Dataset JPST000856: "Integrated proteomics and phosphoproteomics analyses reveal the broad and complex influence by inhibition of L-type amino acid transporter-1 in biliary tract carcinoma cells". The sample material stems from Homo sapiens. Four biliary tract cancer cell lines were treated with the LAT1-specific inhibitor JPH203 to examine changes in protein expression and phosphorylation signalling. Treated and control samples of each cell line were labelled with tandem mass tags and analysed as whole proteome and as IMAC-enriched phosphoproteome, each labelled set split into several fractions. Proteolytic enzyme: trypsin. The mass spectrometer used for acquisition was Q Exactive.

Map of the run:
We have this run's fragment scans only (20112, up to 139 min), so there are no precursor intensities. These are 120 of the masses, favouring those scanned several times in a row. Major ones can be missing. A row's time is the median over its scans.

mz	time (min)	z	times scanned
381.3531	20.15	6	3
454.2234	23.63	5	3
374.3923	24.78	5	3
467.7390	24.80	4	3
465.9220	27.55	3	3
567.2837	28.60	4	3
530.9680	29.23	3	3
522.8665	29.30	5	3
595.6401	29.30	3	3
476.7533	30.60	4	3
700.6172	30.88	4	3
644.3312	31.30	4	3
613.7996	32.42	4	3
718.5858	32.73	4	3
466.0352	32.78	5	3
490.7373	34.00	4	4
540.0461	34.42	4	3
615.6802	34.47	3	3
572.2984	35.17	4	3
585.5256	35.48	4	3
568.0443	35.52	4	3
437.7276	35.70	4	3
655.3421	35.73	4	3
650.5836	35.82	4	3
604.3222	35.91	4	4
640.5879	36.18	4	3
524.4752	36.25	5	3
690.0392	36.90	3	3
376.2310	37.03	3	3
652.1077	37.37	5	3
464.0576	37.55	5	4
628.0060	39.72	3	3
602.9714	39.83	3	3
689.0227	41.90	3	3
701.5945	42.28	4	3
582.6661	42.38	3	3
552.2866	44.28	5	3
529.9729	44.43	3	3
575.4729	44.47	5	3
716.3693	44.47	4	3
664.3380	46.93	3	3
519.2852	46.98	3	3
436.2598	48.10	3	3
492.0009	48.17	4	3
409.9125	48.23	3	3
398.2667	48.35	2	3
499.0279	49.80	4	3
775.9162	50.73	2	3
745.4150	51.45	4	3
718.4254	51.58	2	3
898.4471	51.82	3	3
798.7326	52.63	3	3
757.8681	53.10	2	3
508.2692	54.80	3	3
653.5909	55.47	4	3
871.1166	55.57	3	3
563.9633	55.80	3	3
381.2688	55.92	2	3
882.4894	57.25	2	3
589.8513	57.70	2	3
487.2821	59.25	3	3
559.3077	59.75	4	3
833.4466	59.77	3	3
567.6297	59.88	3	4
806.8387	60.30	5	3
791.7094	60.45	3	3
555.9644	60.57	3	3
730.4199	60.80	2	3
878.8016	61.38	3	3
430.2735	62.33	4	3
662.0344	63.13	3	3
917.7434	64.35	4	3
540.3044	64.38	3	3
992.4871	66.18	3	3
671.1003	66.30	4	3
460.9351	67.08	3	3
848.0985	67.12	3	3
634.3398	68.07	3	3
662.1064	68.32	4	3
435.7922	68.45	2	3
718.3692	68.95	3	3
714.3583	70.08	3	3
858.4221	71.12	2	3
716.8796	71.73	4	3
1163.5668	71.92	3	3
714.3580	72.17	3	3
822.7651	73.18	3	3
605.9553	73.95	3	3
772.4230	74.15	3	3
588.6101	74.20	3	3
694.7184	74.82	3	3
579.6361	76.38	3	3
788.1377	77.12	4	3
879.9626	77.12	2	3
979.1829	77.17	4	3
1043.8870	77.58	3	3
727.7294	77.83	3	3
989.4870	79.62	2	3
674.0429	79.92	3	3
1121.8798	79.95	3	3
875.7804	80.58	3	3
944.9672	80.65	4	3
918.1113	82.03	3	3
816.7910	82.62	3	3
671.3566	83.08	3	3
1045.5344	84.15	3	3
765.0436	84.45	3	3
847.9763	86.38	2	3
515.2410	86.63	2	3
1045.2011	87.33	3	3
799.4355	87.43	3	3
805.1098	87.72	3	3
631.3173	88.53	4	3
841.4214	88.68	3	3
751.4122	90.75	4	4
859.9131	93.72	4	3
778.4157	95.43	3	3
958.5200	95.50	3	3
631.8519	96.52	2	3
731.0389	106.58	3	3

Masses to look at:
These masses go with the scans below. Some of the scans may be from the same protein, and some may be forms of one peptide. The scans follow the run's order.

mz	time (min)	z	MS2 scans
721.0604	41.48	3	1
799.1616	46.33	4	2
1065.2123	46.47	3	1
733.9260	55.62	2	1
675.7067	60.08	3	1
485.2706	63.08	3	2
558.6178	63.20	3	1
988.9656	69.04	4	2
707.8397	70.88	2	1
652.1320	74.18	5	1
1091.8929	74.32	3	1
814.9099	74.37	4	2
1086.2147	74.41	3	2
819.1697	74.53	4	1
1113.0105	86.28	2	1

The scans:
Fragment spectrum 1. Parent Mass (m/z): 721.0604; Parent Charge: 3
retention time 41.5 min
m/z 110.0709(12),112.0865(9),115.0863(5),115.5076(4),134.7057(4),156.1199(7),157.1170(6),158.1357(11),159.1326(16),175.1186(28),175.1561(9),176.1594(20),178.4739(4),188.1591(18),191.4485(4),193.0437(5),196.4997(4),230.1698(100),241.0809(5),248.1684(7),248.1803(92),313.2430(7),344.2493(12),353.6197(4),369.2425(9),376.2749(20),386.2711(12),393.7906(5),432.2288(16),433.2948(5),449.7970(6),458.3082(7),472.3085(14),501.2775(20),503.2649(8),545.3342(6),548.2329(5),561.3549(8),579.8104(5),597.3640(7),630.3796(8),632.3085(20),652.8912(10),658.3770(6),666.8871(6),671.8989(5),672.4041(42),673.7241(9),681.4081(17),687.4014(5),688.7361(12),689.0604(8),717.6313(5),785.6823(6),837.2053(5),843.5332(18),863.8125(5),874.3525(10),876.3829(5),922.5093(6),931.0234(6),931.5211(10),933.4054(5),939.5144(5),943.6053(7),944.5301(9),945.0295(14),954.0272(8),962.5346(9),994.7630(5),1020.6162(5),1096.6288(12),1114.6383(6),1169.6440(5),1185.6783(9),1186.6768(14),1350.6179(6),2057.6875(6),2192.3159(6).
Assignment: [TMT6plex]-RK[TMT6plex]AEPYETS[Phospho]QGK[TMT6plex]
Est. probability: 75%
Alternatives: [TMT6plex]-RK[TMT6plex]AEPYET[Phospho]SQGK[TMT6plex] 10%
Explained peaks for the leading candidate:
- Imm-R-NH3, 112.0865
- whole tag, 230.1698
- y1, 376.2749
- b1, 386.2711
- y2, 433.2948
- b4^2, 472.3085
- y3, 561.3549
- y4-H3PO4, 630.3796
- b7-NH3^2, 658.3770
- b7^2, 666.8871
- b4, 943.6053

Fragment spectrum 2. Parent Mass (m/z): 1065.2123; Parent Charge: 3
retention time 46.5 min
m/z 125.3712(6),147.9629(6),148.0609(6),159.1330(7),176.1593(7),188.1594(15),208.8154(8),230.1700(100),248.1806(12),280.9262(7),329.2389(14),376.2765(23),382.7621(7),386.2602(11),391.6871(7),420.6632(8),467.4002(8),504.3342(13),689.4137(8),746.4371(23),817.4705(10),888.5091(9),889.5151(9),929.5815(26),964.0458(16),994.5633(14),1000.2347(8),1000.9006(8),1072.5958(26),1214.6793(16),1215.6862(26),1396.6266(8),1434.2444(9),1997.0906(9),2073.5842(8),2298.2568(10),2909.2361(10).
Assignment: [TMT6plex]-VK[TMT6plex]QDSES[Phospho]PK[TMT6plex]STS[Phospho]PSAAGGQQK[TMT6plex]
Est. probability: 60%
Alternatives: [TMT6plex]-VK[TMT6plex]QDSES[Phospho]PK[TMT6plex]S[Phospho]TSPSAAGGQQK[TMT6plex] 10%; [TMT6plex]-VK[TMT6plex]QDS[Phospho]ESPK[TMT6plex]STS[Phospho]PSAAGGQQK[TMT6plex] 10%; [TMT6plex]-VK[TMT6plex]QDSESPK[TMT6plex]S[Phospho]TS[Phospho]PSAAGGQQK[TMT6plex] 5%; other 15%
Explained peaks for the leading candidate:
- whole tag, 230.1700
- b1, 329.2389
- y1, 376.2765
- y2, 504.3342
- y4, 689.4137
- y5, 746.4371
- y6, 817.4705
- y7, 888.5091
- y7 M+1, 889.5151
- b4, 929.5815
- y9, 1072.5958
- b7-H3PO4, 1214.6793

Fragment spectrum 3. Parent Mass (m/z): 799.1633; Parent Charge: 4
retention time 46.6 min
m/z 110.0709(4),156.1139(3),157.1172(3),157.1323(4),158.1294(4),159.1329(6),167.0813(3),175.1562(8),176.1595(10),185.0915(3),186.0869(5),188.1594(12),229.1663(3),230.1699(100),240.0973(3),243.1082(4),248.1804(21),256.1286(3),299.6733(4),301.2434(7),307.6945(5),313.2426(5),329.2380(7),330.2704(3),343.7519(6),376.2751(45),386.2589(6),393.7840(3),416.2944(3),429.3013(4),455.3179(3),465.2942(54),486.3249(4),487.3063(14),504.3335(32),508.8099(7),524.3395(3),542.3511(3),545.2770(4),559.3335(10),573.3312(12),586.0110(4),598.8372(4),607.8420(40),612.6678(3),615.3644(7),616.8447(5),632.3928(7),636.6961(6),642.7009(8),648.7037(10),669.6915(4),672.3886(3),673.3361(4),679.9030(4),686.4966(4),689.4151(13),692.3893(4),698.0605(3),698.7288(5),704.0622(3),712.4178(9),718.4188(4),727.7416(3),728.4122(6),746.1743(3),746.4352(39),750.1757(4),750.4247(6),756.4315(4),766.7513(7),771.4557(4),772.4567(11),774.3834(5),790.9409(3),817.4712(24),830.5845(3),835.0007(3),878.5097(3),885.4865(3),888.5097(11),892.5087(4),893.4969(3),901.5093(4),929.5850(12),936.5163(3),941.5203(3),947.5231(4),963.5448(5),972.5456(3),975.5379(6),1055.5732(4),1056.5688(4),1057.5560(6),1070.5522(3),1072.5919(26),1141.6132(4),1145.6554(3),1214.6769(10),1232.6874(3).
Assignment: [TMT6plex]-VK[TMT6plex]QDSES[Phospho]PK[TMT6plex]STS[Phospho]PSAAGGQQK[TMT6plex]
Est. probability: 75%
Alternatives: [TMT6plex]-VK[TMT6plex]QDSES[Phospho]PK[TMT6plex]ST[Phospho]SPSAAGGQQK[TMT6plex] 10%; [TMT6plex]-VK[TMT6plex]QDSESPK[TMT6plex]S[Phospho]TS[Phospho]PSAAGGQQK[TMT6plex] 5%; [TMT6plex]-VK[TMT6plex]QDSES[Phospho]PK[TMT6plex]S[Phospho]TSPSAAGGQQK[TMT6plex] 5%
Explained peaks for the leading candidate:
- int PS-H2O, 167.0813
- int PS, 185.0915
- int GQ, 186.0869
- whole tag, 230.1699
- int GGQ, 243.1082
- int PSA, 256.1286
- a1, 301.2434
- b1, 329.2380
- b2^2, 343.7519
- y1, 376.2751
- int PK[TMT6plex], 455.3179
- b4^2, 465.2942
- y2-H2O, 486.3249
- y2-NH3, 487.3063
- y2, 504.3335
- b5^2, 508.8099
- int PK[TMT6plex]S-H2O, 524.3395
- int PK[TMT6plex]S, 542.3511
- b6^2, 573.3312
- b7-H3PO4^2, 607.8420
- y3-NH3, 615.3644
- y3, 632.3928
- y4-NH3, 672.3886
- b2, 686.4966
- y4, 689.4151
- y5, 746.4352
- y6, 817.4712
- b9-H3PO4^2, 835.0007
- b10-H3PO4^2, 878.5097
- y7, 888.5097
- y14-H3PO4^2, 892.5087
- b4, 929.5850
- y8, 975.5379
- y9-NH3, 1055.5732
- y9-NH3 M+1, 1056.5688
- y9, 1072.5919
- y10-H3PO4, 1141.6132
- b6, 1145.6554
- b7-H3PO4, 1214.6769

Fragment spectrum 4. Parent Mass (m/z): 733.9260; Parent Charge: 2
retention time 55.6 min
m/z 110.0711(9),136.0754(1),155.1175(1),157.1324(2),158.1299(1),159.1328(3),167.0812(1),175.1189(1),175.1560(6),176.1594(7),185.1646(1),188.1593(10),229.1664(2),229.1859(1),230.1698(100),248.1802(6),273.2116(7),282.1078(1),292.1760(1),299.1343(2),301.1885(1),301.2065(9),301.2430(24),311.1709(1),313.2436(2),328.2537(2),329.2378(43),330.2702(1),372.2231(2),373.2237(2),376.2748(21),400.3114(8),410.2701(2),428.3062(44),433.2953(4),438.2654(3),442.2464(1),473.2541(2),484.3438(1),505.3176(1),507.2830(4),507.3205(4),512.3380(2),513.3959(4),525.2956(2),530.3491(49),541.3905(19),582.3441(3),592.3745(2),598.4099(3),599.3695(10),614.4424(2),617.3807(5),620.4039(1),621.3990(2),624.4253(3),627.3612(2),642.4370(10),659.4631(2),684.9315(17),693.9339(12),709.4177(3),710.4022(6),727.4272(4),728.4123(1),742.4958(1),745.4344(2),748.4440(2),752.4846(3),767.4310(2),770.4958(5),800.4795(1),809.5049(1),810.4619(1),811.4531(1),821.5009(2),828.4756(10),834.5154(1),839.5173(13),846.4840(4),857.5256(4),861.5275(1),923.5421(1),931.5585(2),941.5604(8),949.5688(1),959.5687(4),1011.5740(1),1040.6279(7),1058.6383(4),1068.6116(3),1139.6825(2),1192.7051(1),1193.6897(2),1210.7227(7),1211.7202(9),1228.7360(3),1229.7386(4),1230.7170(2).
Assignment: [TMT6plex]-VVITQS[Phospho]PGK[TMT6plex]
Est. probability: 90%
Alternatives: [TMT6plex]-VVIT[Phospho]QSPGK[TMT6plex] 10%
Explained peaks for the leading candidate:
- whole tag, 230.1698
- a1, 301.2430
- b1, 329.2378
- y1, 376.2748
- a2, 400.3114
- b2, 428.3062
- y2, 433.2953
- y3-H2O, 512.3380
- a3, 513.3959
- y3, 530.3491
- b3, 541.3905
- y4-H3PO4, 599.3695
- a4, 614.4424
- b4-H2O, 624.4253
- b4, 642.4370
- precursor-H3PO4^2, 684.9315
- y5-H3PO4, 727.4272
- a5, 742.4958
- b5-H2O, 752.4846
- b5, 770.4958
- y6-H3PO4, 828.4756
- b6-H3PO4, 839.5173
- y7-H3PO4, 941.5604
- y8-H3PO4, 1040.6279

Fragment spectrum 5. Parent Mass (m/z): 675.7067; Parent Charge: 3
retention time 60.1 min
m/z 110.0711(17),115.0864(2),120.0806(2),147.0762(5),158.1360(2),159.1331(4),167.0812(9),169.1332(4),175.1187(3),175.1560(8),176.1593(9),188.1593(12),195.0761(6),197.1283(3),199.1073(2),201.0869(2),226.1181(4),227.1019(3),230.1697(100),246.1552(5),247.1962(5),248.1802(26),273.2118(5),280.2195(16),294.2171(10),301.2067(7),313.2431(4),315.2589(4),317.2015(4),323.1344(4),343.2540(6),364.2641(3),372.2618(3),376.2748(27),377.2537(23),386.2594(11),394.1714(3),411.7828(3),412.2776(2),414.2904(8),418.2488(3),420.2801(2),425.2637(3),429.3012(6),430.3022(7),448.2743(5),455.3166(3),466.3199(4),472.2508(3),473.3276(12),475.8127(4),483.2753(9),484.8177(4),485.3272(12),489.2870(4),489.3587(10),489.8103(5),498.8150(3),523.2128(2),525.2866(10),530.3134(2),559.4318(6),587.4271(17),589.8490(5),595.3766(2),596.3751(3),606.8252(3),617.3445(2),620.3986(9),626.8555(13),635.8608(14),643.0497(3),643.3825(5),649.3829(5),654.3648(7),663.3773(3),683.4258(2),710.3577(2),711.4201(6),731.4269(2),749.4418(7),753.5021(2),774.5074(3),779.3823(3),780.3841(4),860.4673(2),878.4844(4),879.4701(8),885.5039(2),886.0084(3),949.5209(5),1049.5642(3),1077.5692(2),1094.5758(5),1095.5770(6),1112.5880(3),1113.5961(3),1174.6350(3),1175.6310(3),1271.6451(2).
Assignment: [TMT6plex]-K[TMT6plex]PS[Phospho]PQAEEMLK[TMT6plex]
Est. probability: 99%
Explained peaks:
- whole tag, 230.1697
- b1^2, 294.2171
- y1, 376.2748
- b3-H3PO4^2, 377.2537
- y2, 489.3587
- b5-H3PO4^2, 489.8103
- a1, 559.4318
- b1, 587.4271
- b7-H3PO4^2, 589.8490
- y3, 620.3986
- precursor-H3PO4^3, 643.0497
- precursor-H3PO4^3 M+1, 643.3825
- b8-H3PO4^2, 654.3648
- y4-H2O, 731.4269
- y4, 749.4418
- b3-H3PO4, 753.5021
- y5-H2O, 860.4673
- y5, 878.4844
- y6, 949.5209
- y7, 1077.5692
- y8, 1174.6350
- y8 M+1, 1175.6310

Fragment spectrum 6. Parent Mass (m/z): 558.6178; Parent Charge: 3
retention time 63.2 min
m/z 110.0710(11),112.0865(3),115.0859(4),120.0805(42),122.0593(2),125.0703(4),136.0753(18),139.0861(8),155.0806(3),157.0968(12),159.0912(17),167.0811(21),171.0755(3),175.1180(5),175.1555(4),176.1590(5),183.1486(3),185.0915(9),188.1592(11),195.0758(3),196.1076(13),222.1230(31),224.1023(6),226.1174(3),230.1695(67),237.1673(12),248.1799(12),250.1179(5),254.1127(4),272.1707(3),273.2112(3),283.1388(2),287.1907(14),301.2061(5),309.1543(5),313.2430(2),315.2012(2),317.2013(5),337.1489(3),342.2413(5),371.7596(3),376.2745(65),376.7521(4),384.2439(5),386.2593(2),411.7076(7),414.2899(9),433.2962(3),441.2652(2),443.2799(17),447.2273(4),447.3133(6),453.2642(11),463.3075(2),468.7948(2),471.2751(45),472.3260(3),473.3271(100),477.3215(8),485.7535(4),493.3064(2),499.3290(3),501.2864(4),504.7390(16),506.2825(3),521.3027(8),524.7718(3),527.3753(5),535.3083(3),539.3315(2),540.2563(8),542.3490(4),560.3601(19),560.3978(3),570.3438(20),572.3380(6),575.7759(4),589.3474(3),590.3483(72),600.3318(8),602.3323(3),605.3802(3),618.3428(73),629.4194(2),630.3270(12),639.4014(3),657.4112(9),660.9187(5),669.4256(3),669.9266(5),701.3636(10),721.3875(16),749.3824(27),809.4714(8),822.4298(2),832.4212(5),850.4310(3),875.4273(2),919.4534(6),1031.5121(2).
Assignment: [TMT6plex]-GPSFMTS[Phospho]PSPK[TMT6plex]
Est. probability: 95%
Explained peaks:
- Imm-F, 120.0805
- int PS-CO, 157.0968
- int PS-H2O, 167.0811
- int PS, 185.0915
- whole tag, 230.1695
- y2^2, 237.1673
- y3-NH3^2, 272.1707
- b1, 287.1907
- y1, 376.2745
- b2, 384.2439
- a3, 443.2799
- b3-H2O, 453.2642
- b3, 471.2751
- y2, 473.3271
- y3-H2O, 542.3490
- y3, 560.3601
- a4, 590.3483
- b4-H2O, 600.3318
- b4, 618.3428
- y4-H2O, 639.4014
- y4, 657.4112
- a5, 721.3875
- b5, 749.3824
- a6, 822.4298
- b6-H2O, 832.4212
- b6, 850.4310
- b7-H3PO4, 919.4534

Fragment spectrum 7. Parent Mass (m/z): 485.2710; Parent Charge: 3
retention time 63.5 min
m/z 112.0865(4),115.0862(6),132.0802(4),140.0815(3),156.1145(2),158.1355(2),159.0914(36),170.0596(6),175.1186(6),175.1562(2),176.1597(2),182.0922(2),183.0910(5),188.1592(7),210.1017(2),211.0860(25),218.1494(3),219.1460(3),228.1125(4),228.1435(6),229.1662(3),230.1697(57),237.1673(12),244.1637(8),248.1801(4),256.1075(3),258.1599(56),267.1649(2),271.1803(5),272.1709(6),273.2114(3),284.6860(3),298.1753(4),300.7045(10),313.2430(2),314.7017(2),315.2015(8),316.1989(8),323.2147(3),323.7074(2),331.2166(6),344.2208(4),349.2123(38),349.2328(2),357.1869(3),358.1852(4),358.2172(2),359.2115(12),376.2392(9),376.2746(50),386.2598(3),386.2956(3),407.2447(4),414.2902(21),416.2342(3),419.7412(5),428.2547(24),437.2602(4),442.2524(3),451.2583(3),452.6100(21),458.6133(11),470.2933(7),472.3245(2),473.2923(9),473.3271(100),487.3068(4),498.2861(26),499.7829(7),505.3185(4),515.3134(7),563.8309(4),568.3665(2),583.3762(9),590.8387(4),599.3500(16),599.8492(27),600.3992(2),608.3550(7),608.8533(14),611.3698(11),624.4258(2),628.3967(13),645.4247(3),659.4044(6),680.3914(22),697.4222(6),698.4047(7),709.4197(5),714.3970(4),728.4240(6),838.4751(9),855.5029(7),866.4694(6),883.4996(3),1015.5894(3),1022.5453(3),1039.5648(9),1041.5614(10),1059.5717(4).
Assignment: [TMT6plex]-ERLS[Phospho]WPK[TMT6plex]
Est. probability: 99%
Explained peaks:
- Imm-R-NH3, 112.0865
- Imm-W, 159.0914
- whole tag, 230.1697
- y2^2, 237.1673
- b2^2, 258.1599
- b3^2, 314.7017
- a1, 331.2166
- b4-H3PO4^2, 349.2123
- b1, 359.2115
- y1, 376.2746
- b5-H3PO4^2, 442.2524
- precursor-H3PO4^3, 452.6100
- y2, 473.3271
- b2-NH3, 498.2861
- b2, 515.3134
- a3, 600.3992
- b3-NH3, 611.3698
- b3, 628.3967
- y3, 659.4044
- b4-H3PO4, 697.4222
- y4-H3PO4, 728.4240
- b5-H3PO4, 883.4996

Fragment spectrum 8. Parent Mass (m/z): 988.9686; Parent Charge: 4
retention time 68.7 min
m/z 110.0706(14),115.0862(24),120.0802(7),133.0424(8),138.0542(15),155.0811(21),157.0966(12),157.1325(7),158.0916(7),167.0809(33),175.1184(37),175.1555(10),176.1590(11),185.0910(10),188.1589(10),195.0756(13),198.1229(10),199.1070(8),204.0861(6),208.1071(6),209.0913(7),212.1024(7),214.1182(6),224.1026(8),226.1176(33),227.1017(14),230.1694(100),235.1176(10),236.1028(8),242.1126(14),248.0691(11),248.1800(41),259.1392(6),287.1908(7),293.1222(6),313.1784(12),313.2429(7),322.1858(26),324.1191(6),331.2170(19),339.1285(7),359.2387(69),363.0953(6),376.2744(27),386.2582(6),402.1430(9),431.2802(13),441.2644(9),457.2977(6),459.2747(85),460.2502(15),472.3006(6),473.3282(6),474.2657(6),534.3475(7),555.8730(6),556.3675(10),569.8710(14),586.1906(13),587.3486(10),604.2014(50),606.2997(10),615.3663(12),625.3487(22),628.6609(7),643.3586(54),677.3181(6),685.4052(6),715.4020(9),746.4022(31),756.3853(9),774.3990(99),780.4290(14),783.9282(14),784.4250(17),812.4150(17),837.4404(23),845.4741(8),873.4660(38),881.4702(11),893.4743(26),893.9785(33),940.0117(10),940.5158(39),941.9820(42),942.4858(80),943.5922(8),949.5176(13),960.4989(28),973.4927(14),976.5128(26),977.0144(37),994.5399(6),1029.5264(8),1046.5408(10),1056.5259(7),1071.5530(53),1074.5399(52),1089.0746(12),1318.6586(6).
Assignment: [TMT6plex]-TQPSMVSNPGSC[Carbamidomethyl]SDPQPS[Phospho]PEMK[TMT6plex]PHSYLDAIR isolated at M+1
Est. probability: 98%
Explained peaks:
- Imm-H, 110.0706
- Imm-C(cam), 133.0424
- int PG, 155.0811
- int PS-CO, 157.0966
- y1-NH3, 158.0916
- int PS-H2O, 167.0809
- y1, 175.1184
- int PS, 185.0910
- int QP-CO, 198.1229
- int PE-CO, 199.1070
- int PE-H2O, 209.0913
- int NP, 212.1024
- int PGS-H2O, 224.1026
- int QP, 226.1176
- int PE, 227.1017
- whole tag, 230.1694
- int PH, 235.1176
- int PGS, 242.1126
- int SC[Carbamidomethyl], 248.0691
- b1, 331.2170
- y3, 359.2387
- int C[Carbamidomethyl]SD, 363.0953
- int PGSC[Carbamidomethyl], 402.1430
- a2, 431.2802
- b2-H2O, 441.2644
- b2, 459.2747
- y4, 474.2657
- y5, 587.3486
- int PGSC[Carbamidomethyl]SD, 604.2014
- a4, 615.3663
- b4-H2O, 625.3487
- b4, 643.3586
- int PEMK[TMT6plex], 715.4020
- a5, 746.4022
- b5-H2O, 756.3853
- b5, 774.3990
- y11^2, 780.4290
- y7, 837.4404
- a6, 845.4741
- b6, 873.4660
- y13^2, 893.4743
- y13^2 M+1, 893.9785
- b7-H2O, 942.4858
- b7, 960.4989
- y15-H3PO4^2, 976.5128
- y15-H3PO4^2 M+1, 977.0144
- a8, 1046.5408
- b8-H2O, 1056.5259
- y9, 1071.5530
- b8, 1074.5399
- y17-H3PO4^2, 1089.0746

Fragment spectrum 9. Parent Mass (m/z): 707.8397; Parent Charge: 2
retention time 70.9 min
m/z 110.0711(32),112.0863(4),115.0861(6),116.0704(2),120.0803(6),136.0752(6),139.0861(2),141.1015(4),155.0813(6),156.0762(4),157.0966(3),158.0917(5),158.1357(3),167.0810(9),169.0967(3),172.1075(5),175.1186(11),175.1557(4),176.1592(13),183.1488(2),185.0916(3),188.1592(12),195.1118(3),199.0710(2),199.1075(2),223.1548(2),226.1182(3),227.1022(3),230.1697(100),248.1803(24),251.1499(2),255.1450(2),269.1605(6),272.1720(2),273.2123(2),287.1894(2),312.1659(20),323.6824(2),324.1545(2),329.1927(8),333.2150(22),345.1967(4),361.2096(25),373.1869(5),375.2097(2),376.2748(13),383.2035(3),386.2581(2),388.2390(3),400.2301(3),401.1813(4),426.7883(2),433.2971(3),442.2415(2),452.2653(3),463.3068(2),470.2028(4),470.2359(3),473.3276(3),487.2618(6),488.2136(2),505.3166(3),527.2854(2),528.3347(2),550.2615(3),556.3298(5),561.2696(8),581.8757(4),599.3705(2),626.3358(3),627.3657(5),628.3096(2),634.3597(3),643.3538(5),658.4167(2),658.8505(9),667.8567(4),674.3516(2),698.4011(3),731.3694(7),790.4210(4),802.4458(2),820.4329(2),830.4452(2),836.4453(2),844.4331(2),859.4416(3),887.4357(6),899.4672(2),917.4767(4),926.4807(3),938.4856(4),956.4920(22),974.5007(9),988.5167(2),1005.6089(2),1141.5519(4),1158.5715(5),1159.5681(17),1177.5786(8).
Assignment: [TMT6plex]-MPS[Phospho]FGVSAPGR
Est. probability: 98%
Explained peaks:
- Imm-R-NH3, 112.0863
- Imm-F, 120.0803
- y1-NH3, 158.0917
- y1, 175.1186
- int APG, 226.1182
- whole tag, 230.1697
- y3-NH3, 312.1659
- y3, 329.1927
- a1, 333.2150
- b1, 361.2096
- y4-NH3, 383.2035
- y4, 400.2301
- y9-H2O^2, 470.2028
- y5-NH3, 470.2359
- y5, 487.2618
- b3-H3PO4, 527.2854
- y7, 643.3538
- precursor-H3PO4^2, 658.8505
- b4-H3PO4, 674.3516
- b5-H3PO4, 731.3694
- y8, 790.4210
- b6-H3PO4, 830.4452
- y9-H3PO4, 859.4416
- b7-H3PO4, 917.4767
- y10-H3PO4, 956.4920
- b8-H3PO4, 988.5167

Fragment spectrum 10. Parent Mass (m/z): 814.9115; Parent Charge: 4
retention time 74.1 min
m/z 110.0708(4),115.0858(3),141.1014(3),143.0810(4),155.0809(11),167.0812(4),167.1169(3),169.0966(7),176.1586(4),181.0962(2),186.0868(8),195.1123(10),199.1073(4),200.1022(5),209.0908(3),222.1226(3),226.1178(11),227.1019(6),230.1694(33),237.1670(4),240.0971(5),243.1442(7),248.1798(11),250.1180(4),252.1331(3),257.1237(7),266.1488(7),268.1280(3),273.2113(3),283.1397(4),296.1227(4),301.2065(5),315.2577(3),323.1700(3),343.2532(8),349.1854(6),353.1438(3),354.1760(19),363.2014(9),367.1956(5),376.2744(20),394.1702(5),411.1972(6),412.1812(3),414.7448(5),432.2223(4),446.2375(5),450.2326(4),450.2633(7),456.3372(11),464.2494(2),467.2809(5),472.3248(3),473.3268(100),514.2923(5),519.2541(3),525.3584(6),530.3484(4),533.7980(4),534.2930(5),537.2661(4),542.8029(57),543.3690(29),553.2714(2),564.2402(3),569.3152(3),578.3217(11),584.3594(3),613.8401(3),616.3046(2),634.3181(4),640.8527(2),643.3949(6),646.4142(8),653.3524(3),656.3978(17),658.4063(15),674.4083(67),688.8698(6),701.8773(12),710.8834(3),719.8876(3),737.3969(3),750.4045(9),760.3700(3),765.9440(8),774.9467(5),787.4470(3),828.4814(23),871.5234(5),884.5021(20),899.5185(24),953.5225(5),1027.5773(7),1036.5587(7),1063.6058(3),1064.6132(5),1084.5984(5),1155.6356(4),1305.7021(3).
Assignment: [TMT6plex]-LLSMPGAQGAAAAGSEPPPATTS[Phospho]PEGQPK[TMT6plex]
Est. probability: 85%
Alternatives: other 15%
Explained peaks:
- int AA-CO, 115.0858
- int PA-CO, 141.1014
- int AA, 143.0810
- int PG, 155.0809
- int PP-CO, 167.1169
- int PA, 169.0966
- int QG, 186.0868
- int PP, 195.1123
- int EP-CO, 199.1073
- int AQ, 200.1022
- int EP-H2O, 209.0908
- int QP, 226.1178
- int EP, 227.1019
- whole tag, 230.1694
- y2^2, 237.1670
- int GAQ, 257.1237
- int PPA, 266.1488
- int GQP, 283.1397
- a1, 315.2577
- b1, 343.2532
- int PGAQ, 354.1760
- int PPPA, 363.2014
- int PPAT, 367.1956
- y1, 376.2744
- int PGAQG, 411.1972
- int PEGQ, 412.1812
- b2, 456.3372
- int PPPAT, 464.2494
- y2, 473.3268
- b3-H2O, 525.3584
- b3, 543.3690
- y3-NH3, 584.3594
- a4, 646.4142
- b4-H2O, 656.3978
- y4, 658.4063
- b4, 674.4083
- y12-H3PO4^2, 710.8834
- y5, 787.4470
- b6, 828.4814
- a7, 871.5234
- y6, 884.5021
- b7, 899.5185
- y7-H3PO4, 953.5225
- b8, 1027.5773
- b9, 1084.5984
- b10, 1155.6356

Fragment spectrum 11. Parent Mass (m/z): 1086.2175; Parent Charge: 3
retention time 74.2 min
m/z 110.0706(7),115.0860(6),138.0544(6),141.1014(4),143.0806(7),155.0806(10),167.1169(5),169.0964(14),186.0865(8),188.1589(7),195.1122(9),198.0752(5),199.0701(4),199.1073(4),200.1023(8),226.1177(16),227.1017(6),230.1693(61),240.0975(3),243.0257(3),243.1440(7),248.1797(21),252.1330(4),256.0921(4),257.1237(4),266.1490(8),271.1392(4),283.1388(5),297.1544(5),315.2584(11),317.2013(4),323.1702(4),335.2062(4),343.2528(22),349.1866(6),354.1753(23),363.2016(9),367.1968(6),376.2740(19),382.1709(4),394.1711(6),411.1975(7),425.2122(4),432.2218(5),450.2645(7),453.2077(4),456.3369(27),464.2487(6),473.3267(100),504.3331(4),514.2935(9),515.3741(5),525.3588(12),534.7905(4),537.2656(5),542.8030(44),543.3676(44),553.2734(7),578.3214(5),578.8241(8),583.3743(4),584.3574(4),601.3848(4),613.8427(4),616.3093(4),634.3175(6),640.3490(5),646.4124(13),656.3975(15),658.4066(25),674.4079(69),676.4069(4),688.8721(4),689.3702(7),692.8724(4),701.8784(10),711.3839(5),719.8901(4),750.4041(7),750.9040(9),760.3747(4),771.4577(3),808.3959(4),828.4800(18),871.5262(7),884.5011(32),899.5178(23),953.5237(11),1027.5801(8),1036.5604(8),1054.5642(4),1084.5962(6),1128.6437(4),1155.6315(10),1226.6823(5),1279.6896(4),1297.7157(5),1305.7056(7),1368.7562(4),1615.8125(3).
Same neutral mass as scan 10, in a different charge state and at about the same time. Shared peaks include that scan's b7, b8, b9, b10, y1, y2, y4 and y6.
Assignment: [TMT6plex]-LLSMPGAQGAAAAGSEPPPATTS[Phospho]PEGQPK[TMT6plex]
Est. probability: 90%
Explained peaks:
- int AA-CO, 115.0860
- int PA-CO, 141.1014
- int AA, 143.0806
- int PG, 155.0806
- int PP-CO, 167.1169
- int PA, 169.0964
- int QG, 186.0865
- int PP, 195.1122
- int EP-CO, 199.1073
- int AQ, 200.1023
- int QP, 226.1177
- int EP, 227.1017
- whole tag, 230.1693
- int GAQ, 257.1237
- int PPA, 266.1490
- int GAAA, 271.1392
- int GQP, 283.1388
- a1, 315.2584
- b1, 343.2528
- int PGAQ, 354.1753
- int PPPA, 363.2016
- int PPAT, 367.1968
- y1, 376.2740
- int PGAQG, 411.1975
- b2, 456.3369
- int PPPAT, 464.2487
- y2, 473.3267
- a3, 515.3741
- b3-H2O, 525.3588
- b3, 543.3676
- y3-H2O, 583.3743
- y3-NH3, 584.3574
- y3, 601.3848
- a4, 646.4124
- b4-H2O, 656.3975
- y4, 658.4066
- b4, 674.4079
- b5, 771.4577
- y13^2, 808.3959
- b6, 828.4800
- a7, 871.5262
- y6, 884.5011
- b7, 899.5178
- y7-H3PO4, 953.5237
- b8, 1027.5801
- y8-H3PO4, 1054.5642
- b9, 1084.5962
- b10, 1155.6315
- b11, 1226.6823
- b12-H2O, 1279.6896
- b12, 1297.7157
- b13, 1368.7562

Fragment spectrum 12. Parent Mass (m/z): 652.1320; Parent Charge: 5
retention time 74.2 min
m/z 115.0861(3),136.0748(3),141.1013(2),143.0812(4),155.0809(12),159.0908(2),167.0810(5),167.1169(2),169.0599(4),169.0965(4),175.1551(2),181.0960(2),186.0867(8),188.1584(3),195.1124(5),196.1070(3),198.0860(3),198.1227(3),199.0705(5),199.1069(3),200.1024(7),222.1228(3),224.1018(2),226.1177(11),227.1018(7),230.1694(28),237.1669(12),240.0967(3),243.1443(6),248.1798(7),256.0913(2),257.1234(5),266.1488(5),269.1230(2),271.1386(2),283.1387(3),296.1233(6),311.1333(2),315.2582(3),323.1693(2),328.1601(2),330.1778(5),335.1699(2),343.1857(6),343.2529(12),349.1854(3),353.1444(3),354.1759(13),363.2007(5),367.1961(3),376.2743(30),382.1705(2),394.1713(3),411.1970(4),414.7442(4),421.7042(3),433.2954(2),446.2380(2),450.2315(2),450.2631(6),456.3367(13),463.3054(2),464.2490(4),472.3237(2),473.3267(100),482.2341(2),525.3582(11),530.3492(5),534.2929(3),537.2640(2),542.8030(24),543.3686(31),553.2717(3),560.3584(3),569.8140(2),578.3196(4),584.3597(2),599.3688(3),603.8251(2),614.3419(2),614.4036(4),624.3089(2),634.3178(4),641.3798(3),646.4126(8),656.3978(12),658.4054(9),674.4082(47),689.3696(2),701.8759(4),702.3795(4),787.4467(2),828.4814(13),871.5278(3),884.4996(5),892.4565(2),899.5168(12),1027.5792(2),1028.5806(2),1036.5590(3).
Assignment: [TMT6plex]-LLSMPGAQGAAAAGSEPPPATTS[Phospho]PEGQPK[TMT6plex]
Est. probability: 45%
Alternatives: [TMT6plex]-LLSMPGAQGAAAAGSEPPPAT[Phospho]TSPEGQPK[TMT6plex] 15%; [TMT6plex]-LLSMPGAQGAAAAGS[Phospho]EPPPATTSPEGQPK[TMT6plex] 15%; [TMT6plex]-LLSMPGAQGAAAAGSEPPPATT[Phospho]SPEGQPK[TMT6plex] 15%
Explained peaks for the leading candidate:
- int AA-CO, 115.0861
- int PA-CO, 141.1013
- int AA, 143.0812
- int PG, 155.0809
- int PP-CO, 167.1169
- int PA, 169.0965
- int QG, 186.0867
- int PP, 195.1124
- int QP-CO, 198.1227
- int EP-CO, 199.1069
- int AQ, 200.1024
- int QP, 226.1177
- int EP, 227.1018
- whole tag, 230.1694
- y2^2, 237.1669
- int GAQ, 257.1234
- int PPA, 266.1488
- int GAAA, 271.1386
- int GQP, 283.1387
- a1, 315.2582
- int AQGA, 328.1601
- b1, 343.2529
- int PGAQ, 354.1759
- int PPPA, 363.2007
- int PPAT, 367.1961
- y1, 376.2743
- int PGAQG, 411.1970
- b2, 456.3367
- int PPPAT, 464.2490
- y2, 473.3267
- int PGAQGA, 482.2341
- b3-H2O, 525.3582
- b3, 543.3686
- y3-NH3, 584.3597
- y4-NH3, 641.3798
- a4, 646.4126
- b4-H2O, 656.3978
- y4, 658.4054
- b4, 674.4082
- y5, 787.4467
- b6, 828.4814
- a7, 871.5278
- y6, 884.4996
- b7, 899.5168
- b8, 1027.5792
- b8 M+1, 1028.5806

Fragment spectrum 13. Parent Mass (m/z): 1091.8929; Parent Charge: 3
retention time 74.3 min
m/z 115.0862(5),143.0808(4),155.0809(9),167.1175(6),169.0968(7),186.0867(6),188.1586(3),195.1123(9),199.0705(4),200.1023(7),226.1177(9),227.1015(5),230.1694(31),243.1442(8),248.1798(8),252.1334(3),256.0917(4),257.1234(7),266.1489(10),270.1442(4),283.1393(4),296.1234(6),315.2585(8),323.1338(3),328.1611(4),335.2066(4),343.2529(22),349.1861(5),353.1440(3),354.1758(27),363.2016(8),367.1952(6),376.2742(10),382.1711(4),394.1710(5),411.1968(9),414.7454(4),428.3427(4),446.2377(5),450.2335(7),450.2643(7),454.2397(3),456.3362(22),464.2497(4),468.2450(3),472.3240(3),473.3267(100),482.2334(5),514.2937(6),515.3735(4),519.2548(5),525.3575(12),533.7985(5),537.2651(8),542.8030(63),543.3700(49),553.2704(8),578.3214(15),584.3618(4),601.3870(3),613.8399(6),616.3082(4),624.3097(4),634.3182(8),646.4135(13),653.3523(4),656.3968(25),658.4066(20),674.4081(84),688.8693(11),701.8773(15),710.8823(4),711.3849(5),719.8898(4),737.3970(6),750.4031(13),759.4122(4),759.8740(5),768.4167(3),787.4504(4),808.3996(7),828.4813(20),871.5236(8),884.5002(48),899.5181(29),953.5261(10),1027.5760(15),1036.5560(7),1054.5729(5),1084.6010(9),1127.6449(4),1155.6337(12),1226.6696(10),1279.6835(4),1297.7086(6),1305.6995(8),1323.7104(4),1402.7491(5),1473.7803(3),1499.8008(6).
Assignment: [TMT6plex]-LLSMPGAQGAAAAGSEP[Oxidation]PPAT[Phospho]TSPEGQPK[TMT6plex] isolated at M+1
Est. probability: 95%
Explained peaks:
- int AA-CO, 115.0862
- int AA, 143.0808
- int PG, 155.0809
- int PP-CO, 167.1175
- int PA, 169.0968
- int QG, 186.0867
- int PP, 195.1123
- int AQ, 200.1023
- int QP, 226.1177
- int PE, 227.1015
- whole tag, 230.1694
- int GAQ, 257.1234
- int PPA, 266.1489
- int GQP, 283.1393
- a1, 315.2585
- int AQGA, 328.1611
- b1, 343.2529
- int PGAQ, 354.1758
- y1, 376.2742
- int PGAQG, 411.1968
- a2, 428.3427
- b2, 456.3362
- y2, 473.3267
- int PGAQGA, 482.2334
- a3, 515.3735
- b3-H2O, 525.3575
- b3, 543.3700
- y3-NH3, 584.3618
- y3, 601.3870
- a4, 646.4135
- b4-H2O, 656.3968
- y4, 658.4066
- b4, 674.4081
- y12-H3PO4^2, 710.8823
- y12-H3PO4^2 M+1, 711.3849
- y12^2, 759.8740
- y5, 787.4504
- b6, 828.4813
- a7, 871.5236
- y6, 884.5002
- b7, 899.5181
- y7-H2O, 953.5261
- b8, 1027.5760
- y8-H2O, 1054.5729
- b9, 1084.6010
- a10, 1127.6449
- b10, 1155.6337
- b11, 1226.6696
- b12, 1297.7086
- y11-H3PO4, 1323.7104

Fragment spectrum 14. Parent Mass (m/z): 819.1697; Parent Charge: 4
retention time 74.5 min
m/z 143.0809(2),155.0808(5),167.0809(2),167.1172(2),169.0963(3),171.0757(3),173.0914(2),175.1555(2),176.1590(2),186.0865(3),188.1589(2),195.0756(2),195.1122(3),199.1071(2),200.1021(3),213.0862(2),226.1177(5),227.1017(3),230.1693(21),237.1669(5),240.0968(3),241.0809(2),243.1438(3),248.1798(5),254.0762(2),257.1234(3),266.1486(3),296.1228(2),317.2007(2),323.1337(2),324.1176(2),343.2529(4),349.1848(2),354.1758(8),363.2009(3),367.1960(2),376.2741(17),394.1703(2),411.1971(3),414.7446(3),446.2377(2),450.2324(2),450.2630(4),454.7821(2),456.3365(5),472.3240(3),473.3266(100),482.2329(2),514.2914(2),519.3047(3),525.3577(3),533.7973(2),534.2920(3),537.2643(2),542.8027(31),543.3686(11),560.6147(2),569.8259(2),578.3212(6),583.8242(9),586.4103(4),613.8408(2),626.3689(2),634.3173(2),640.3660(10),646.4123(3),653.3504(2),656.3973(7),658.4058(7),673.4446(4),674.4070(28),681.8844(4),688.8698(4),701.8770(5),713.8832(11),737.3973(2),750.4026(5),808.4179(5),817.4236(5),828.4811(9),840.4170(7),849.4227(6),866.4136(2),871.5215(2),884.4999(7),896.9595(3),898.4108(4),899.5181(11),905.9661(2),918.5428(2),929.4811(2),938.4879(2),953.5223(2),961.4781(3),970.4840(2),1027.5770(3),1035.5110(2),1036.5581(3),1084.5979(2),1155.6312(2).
Assignment: [TMT6plex]-LLSMPGAQGAAAAGS[Phospho]EP[Oxidation]PPATTSPEGQPK[TMT6plex] isolated at M+1
Est. probability: 25%
Alternatives: [TMT6plex]-LLSMPGAQGAAAAGS[Phospho]EPP[Oxidation]PATTSPEGQPK[TMT6plex] isolated at M+1 25%; [TMT6plex]-LLSMPGAQGAAAAGS[Phospho]EPPP[Oxidation]ATTSPEGQPK[TMT6plex] isolated at M+1 25%; other 25%
Explained peaks for the leading candidate:
- int AA, 143.0809
- int PG, 155.0808
- int PP-CO, 167.1172
- int PA, 169.0963
- int AT, 173.0914
- int QG, 186.0865
- int PP, 195.1122
- int PE-CO, 199.1071
- int AQ, 200.1021
- int QP, 226.1177
- int PE, 227.1017
- whole tag, 230.1693
- y2^2, 237.1669
- int GAQ, 257.1234
- int PPA, 266.1486
- b1, 343.2529
- int PGAQ, 354.1758
- int PPAT, 367.1960
- y1, 376.2741
- int PGAQG, 411.1971
- b2, 456.3365
- y2, 473.3266
- int PGAQGA, 482.2329
- b3-H2O, 525.3577
- b3, 543.3686
- a4, 646.4123
- b4-H2O, 656.3973
- y4, 658.4058
- b4, 674.4070
- b6, 828.4811
- a7, 871.5215
- y6, 884.4999
- b7, 899.5181
- y7-H2O, 953.5223
- b8, 1027.5770
- b9, 1084.5979
- b10, 1155.6312

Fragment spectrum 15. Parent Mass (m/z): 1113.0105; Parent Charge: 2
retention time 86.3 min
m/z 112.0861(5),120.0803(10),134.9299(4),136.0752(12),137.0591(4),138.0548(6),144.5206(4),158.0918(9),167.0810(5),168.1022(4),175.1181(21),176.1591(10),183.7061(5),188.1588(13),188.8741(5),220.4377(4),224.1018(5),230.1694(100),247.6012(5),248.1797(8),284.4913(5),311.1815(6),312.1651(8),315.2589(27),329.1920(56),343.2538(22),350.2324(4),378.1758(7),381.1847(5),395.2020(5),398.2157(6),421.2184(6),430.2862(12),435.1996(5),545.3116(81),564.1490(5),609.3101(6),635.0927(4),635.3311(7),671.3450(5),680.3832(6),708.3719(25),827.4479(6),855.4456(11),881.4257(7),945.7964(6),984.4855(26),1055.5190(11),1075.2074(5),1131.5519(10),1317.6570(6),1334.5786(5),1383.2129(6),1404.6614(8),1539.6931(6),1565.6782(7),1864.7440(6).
Assignment: [TMT6plex]-ISDYFEFAGGSAPGTS[Phospho]PGR
Est. probability: 75%
Alternatives: [TMT6plex]-ISDYFEFAGGS[Phospho]APGTSPGR 20%
Explained peaks for the leading candidate:
- Imm-R-NH3, 112.0861
- Imm-F, 120.0803
- Imm-Y, 136.0752
- y1-NH3, 158.0918
- y1, 175.1181
- whole tag, 230.1694
- y3-H2O, 311.1815
- y3-NH3, 312.1651
- a1, 315.2589
- y3, 329.1920
- b1, 343.2538
- y4-H3PO4, 398.2157
- b2, 430.2862
- b3, 545.3116
- a4, 680.3832
- b4, 708.3719
- a5, 827.4479
- b5, 855.4456
- b6, 984.4855
- b7, 1131.5519
- y18-H2O, 1864.7440

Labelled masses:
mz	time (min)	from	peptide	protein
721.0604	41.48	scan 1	[TMT6plex]-RK[TMT6plex]AEPYETS[Phospho]QGK[TMT6plex] (site uncertain)	TLK2
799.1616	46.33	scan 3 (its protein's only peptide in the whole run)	[TMT6plex]-VK[TMT6plex]QDSES[Phospho]PK[TMT6plex]STS[Phospho]PSAAGGQQK[TMT6plex] (site uncertain)	ZNF800 (rests on one peptide)
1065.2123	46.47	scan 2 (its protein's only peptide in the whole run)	[TMT6plex]-VK[TMT6plex]QDSES[Phospho]PK[TMT6plex]STS[Phospho]PSAAGGQQK[TMT6plex] (site uncertain)	ZNF800 (rests on one peptide)
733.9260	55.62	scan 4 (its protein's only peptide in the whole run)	[TMT6plex]-VVITQS[Phospho]PGK[TMT6plex] (site uncertain)	TMEM185A (or a close relative) (rests on one peptide)
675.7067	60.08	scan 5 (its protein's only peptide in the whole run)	[TMT6plex]-K[TMT6plex]PS[Phospho]PQAEEMLK[TMT6plex]	MAD2L1BP (rests on one peptide)
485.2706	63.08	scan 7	[TMT6plex]-ERLS[Phospho]WPK[TMT6plex]	AHNAK2
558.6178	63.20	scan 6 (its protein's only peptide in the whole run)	[TMT6plex]-GPSFMTS[Phospho]PSPK[TMT6plex]	CLSPN (rests on one peptide)
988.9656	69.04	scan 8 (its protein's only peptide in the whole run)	[TMT6plex]-TQPSMVSNPGSC[Carbamidomethyl]SDPQPS[Phospho]PEMK[TMT6plex]PHSYLDAIR isolated at M+1	MKRN2 (rests on one peptide)
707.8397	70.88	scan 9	[TMT6plex]-MPS[Phospho]FGVSAPGR	AHNAK2
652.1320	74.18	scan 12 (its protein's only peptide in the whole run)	[TMT6plex]-LLSMPGAQGAAAAGSEPPPATTS[Phospho]PEGQPK[TMT6plex] (site uncertain)	EHMT2 (rests on one peptide)
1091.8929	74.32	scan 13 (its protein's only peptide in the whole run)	[TMT6plex]-LLSMPGAQGAAAAGSEP[Oxidation]PPAT[Phospho]TSPEGQPK[TMT6plex] isolated at M+1	EHMT2 (rests on one peptide)
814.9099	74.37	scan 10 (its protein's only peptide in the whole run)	[TMT6plex]-LLSMPGAQGAAAAGSEPPPATTS[Phospho]PEGQPK[TMT6plex]	EHMT2 (rests on one peptide)
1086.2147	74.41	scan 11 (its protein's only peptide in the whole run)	[TMT6plex]-LLSMPGAQGAAAAGSEPPPATTS[Phospho]PEGQPK[TMT6plex]	EHMT2 (rests on one peptide)
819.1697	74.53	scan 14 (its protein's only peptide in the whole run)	[TMT6plex]-LLSMPGAQGAAAAGS[Phospho]EP[Oxidation]PPATTSPEGQPK[TMT6plex] isolated at M+1 (only a guess)	EHMT2, if the peptide is right (rests on one peptide)
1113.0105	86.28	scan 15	[TMT6plex]-ISDYFEFAGGSAPGTS[Phospho]PGR (site uncertain)	TLK2

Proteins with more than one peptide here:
- Scans 1 and 15: 2 peptides of Serine/threonine-protein kinase tousled-like 2 (TLK2, Q86UE8). These scans cover residues 65-76 and 84-102 of its 772 residues.
- Scans 7 and 9: 2 peptides of Protein AHNAK2 (AHNAK2, Q8IVF2). These scans cover residues 257-263 and 1995-2005 of its 5795 residues.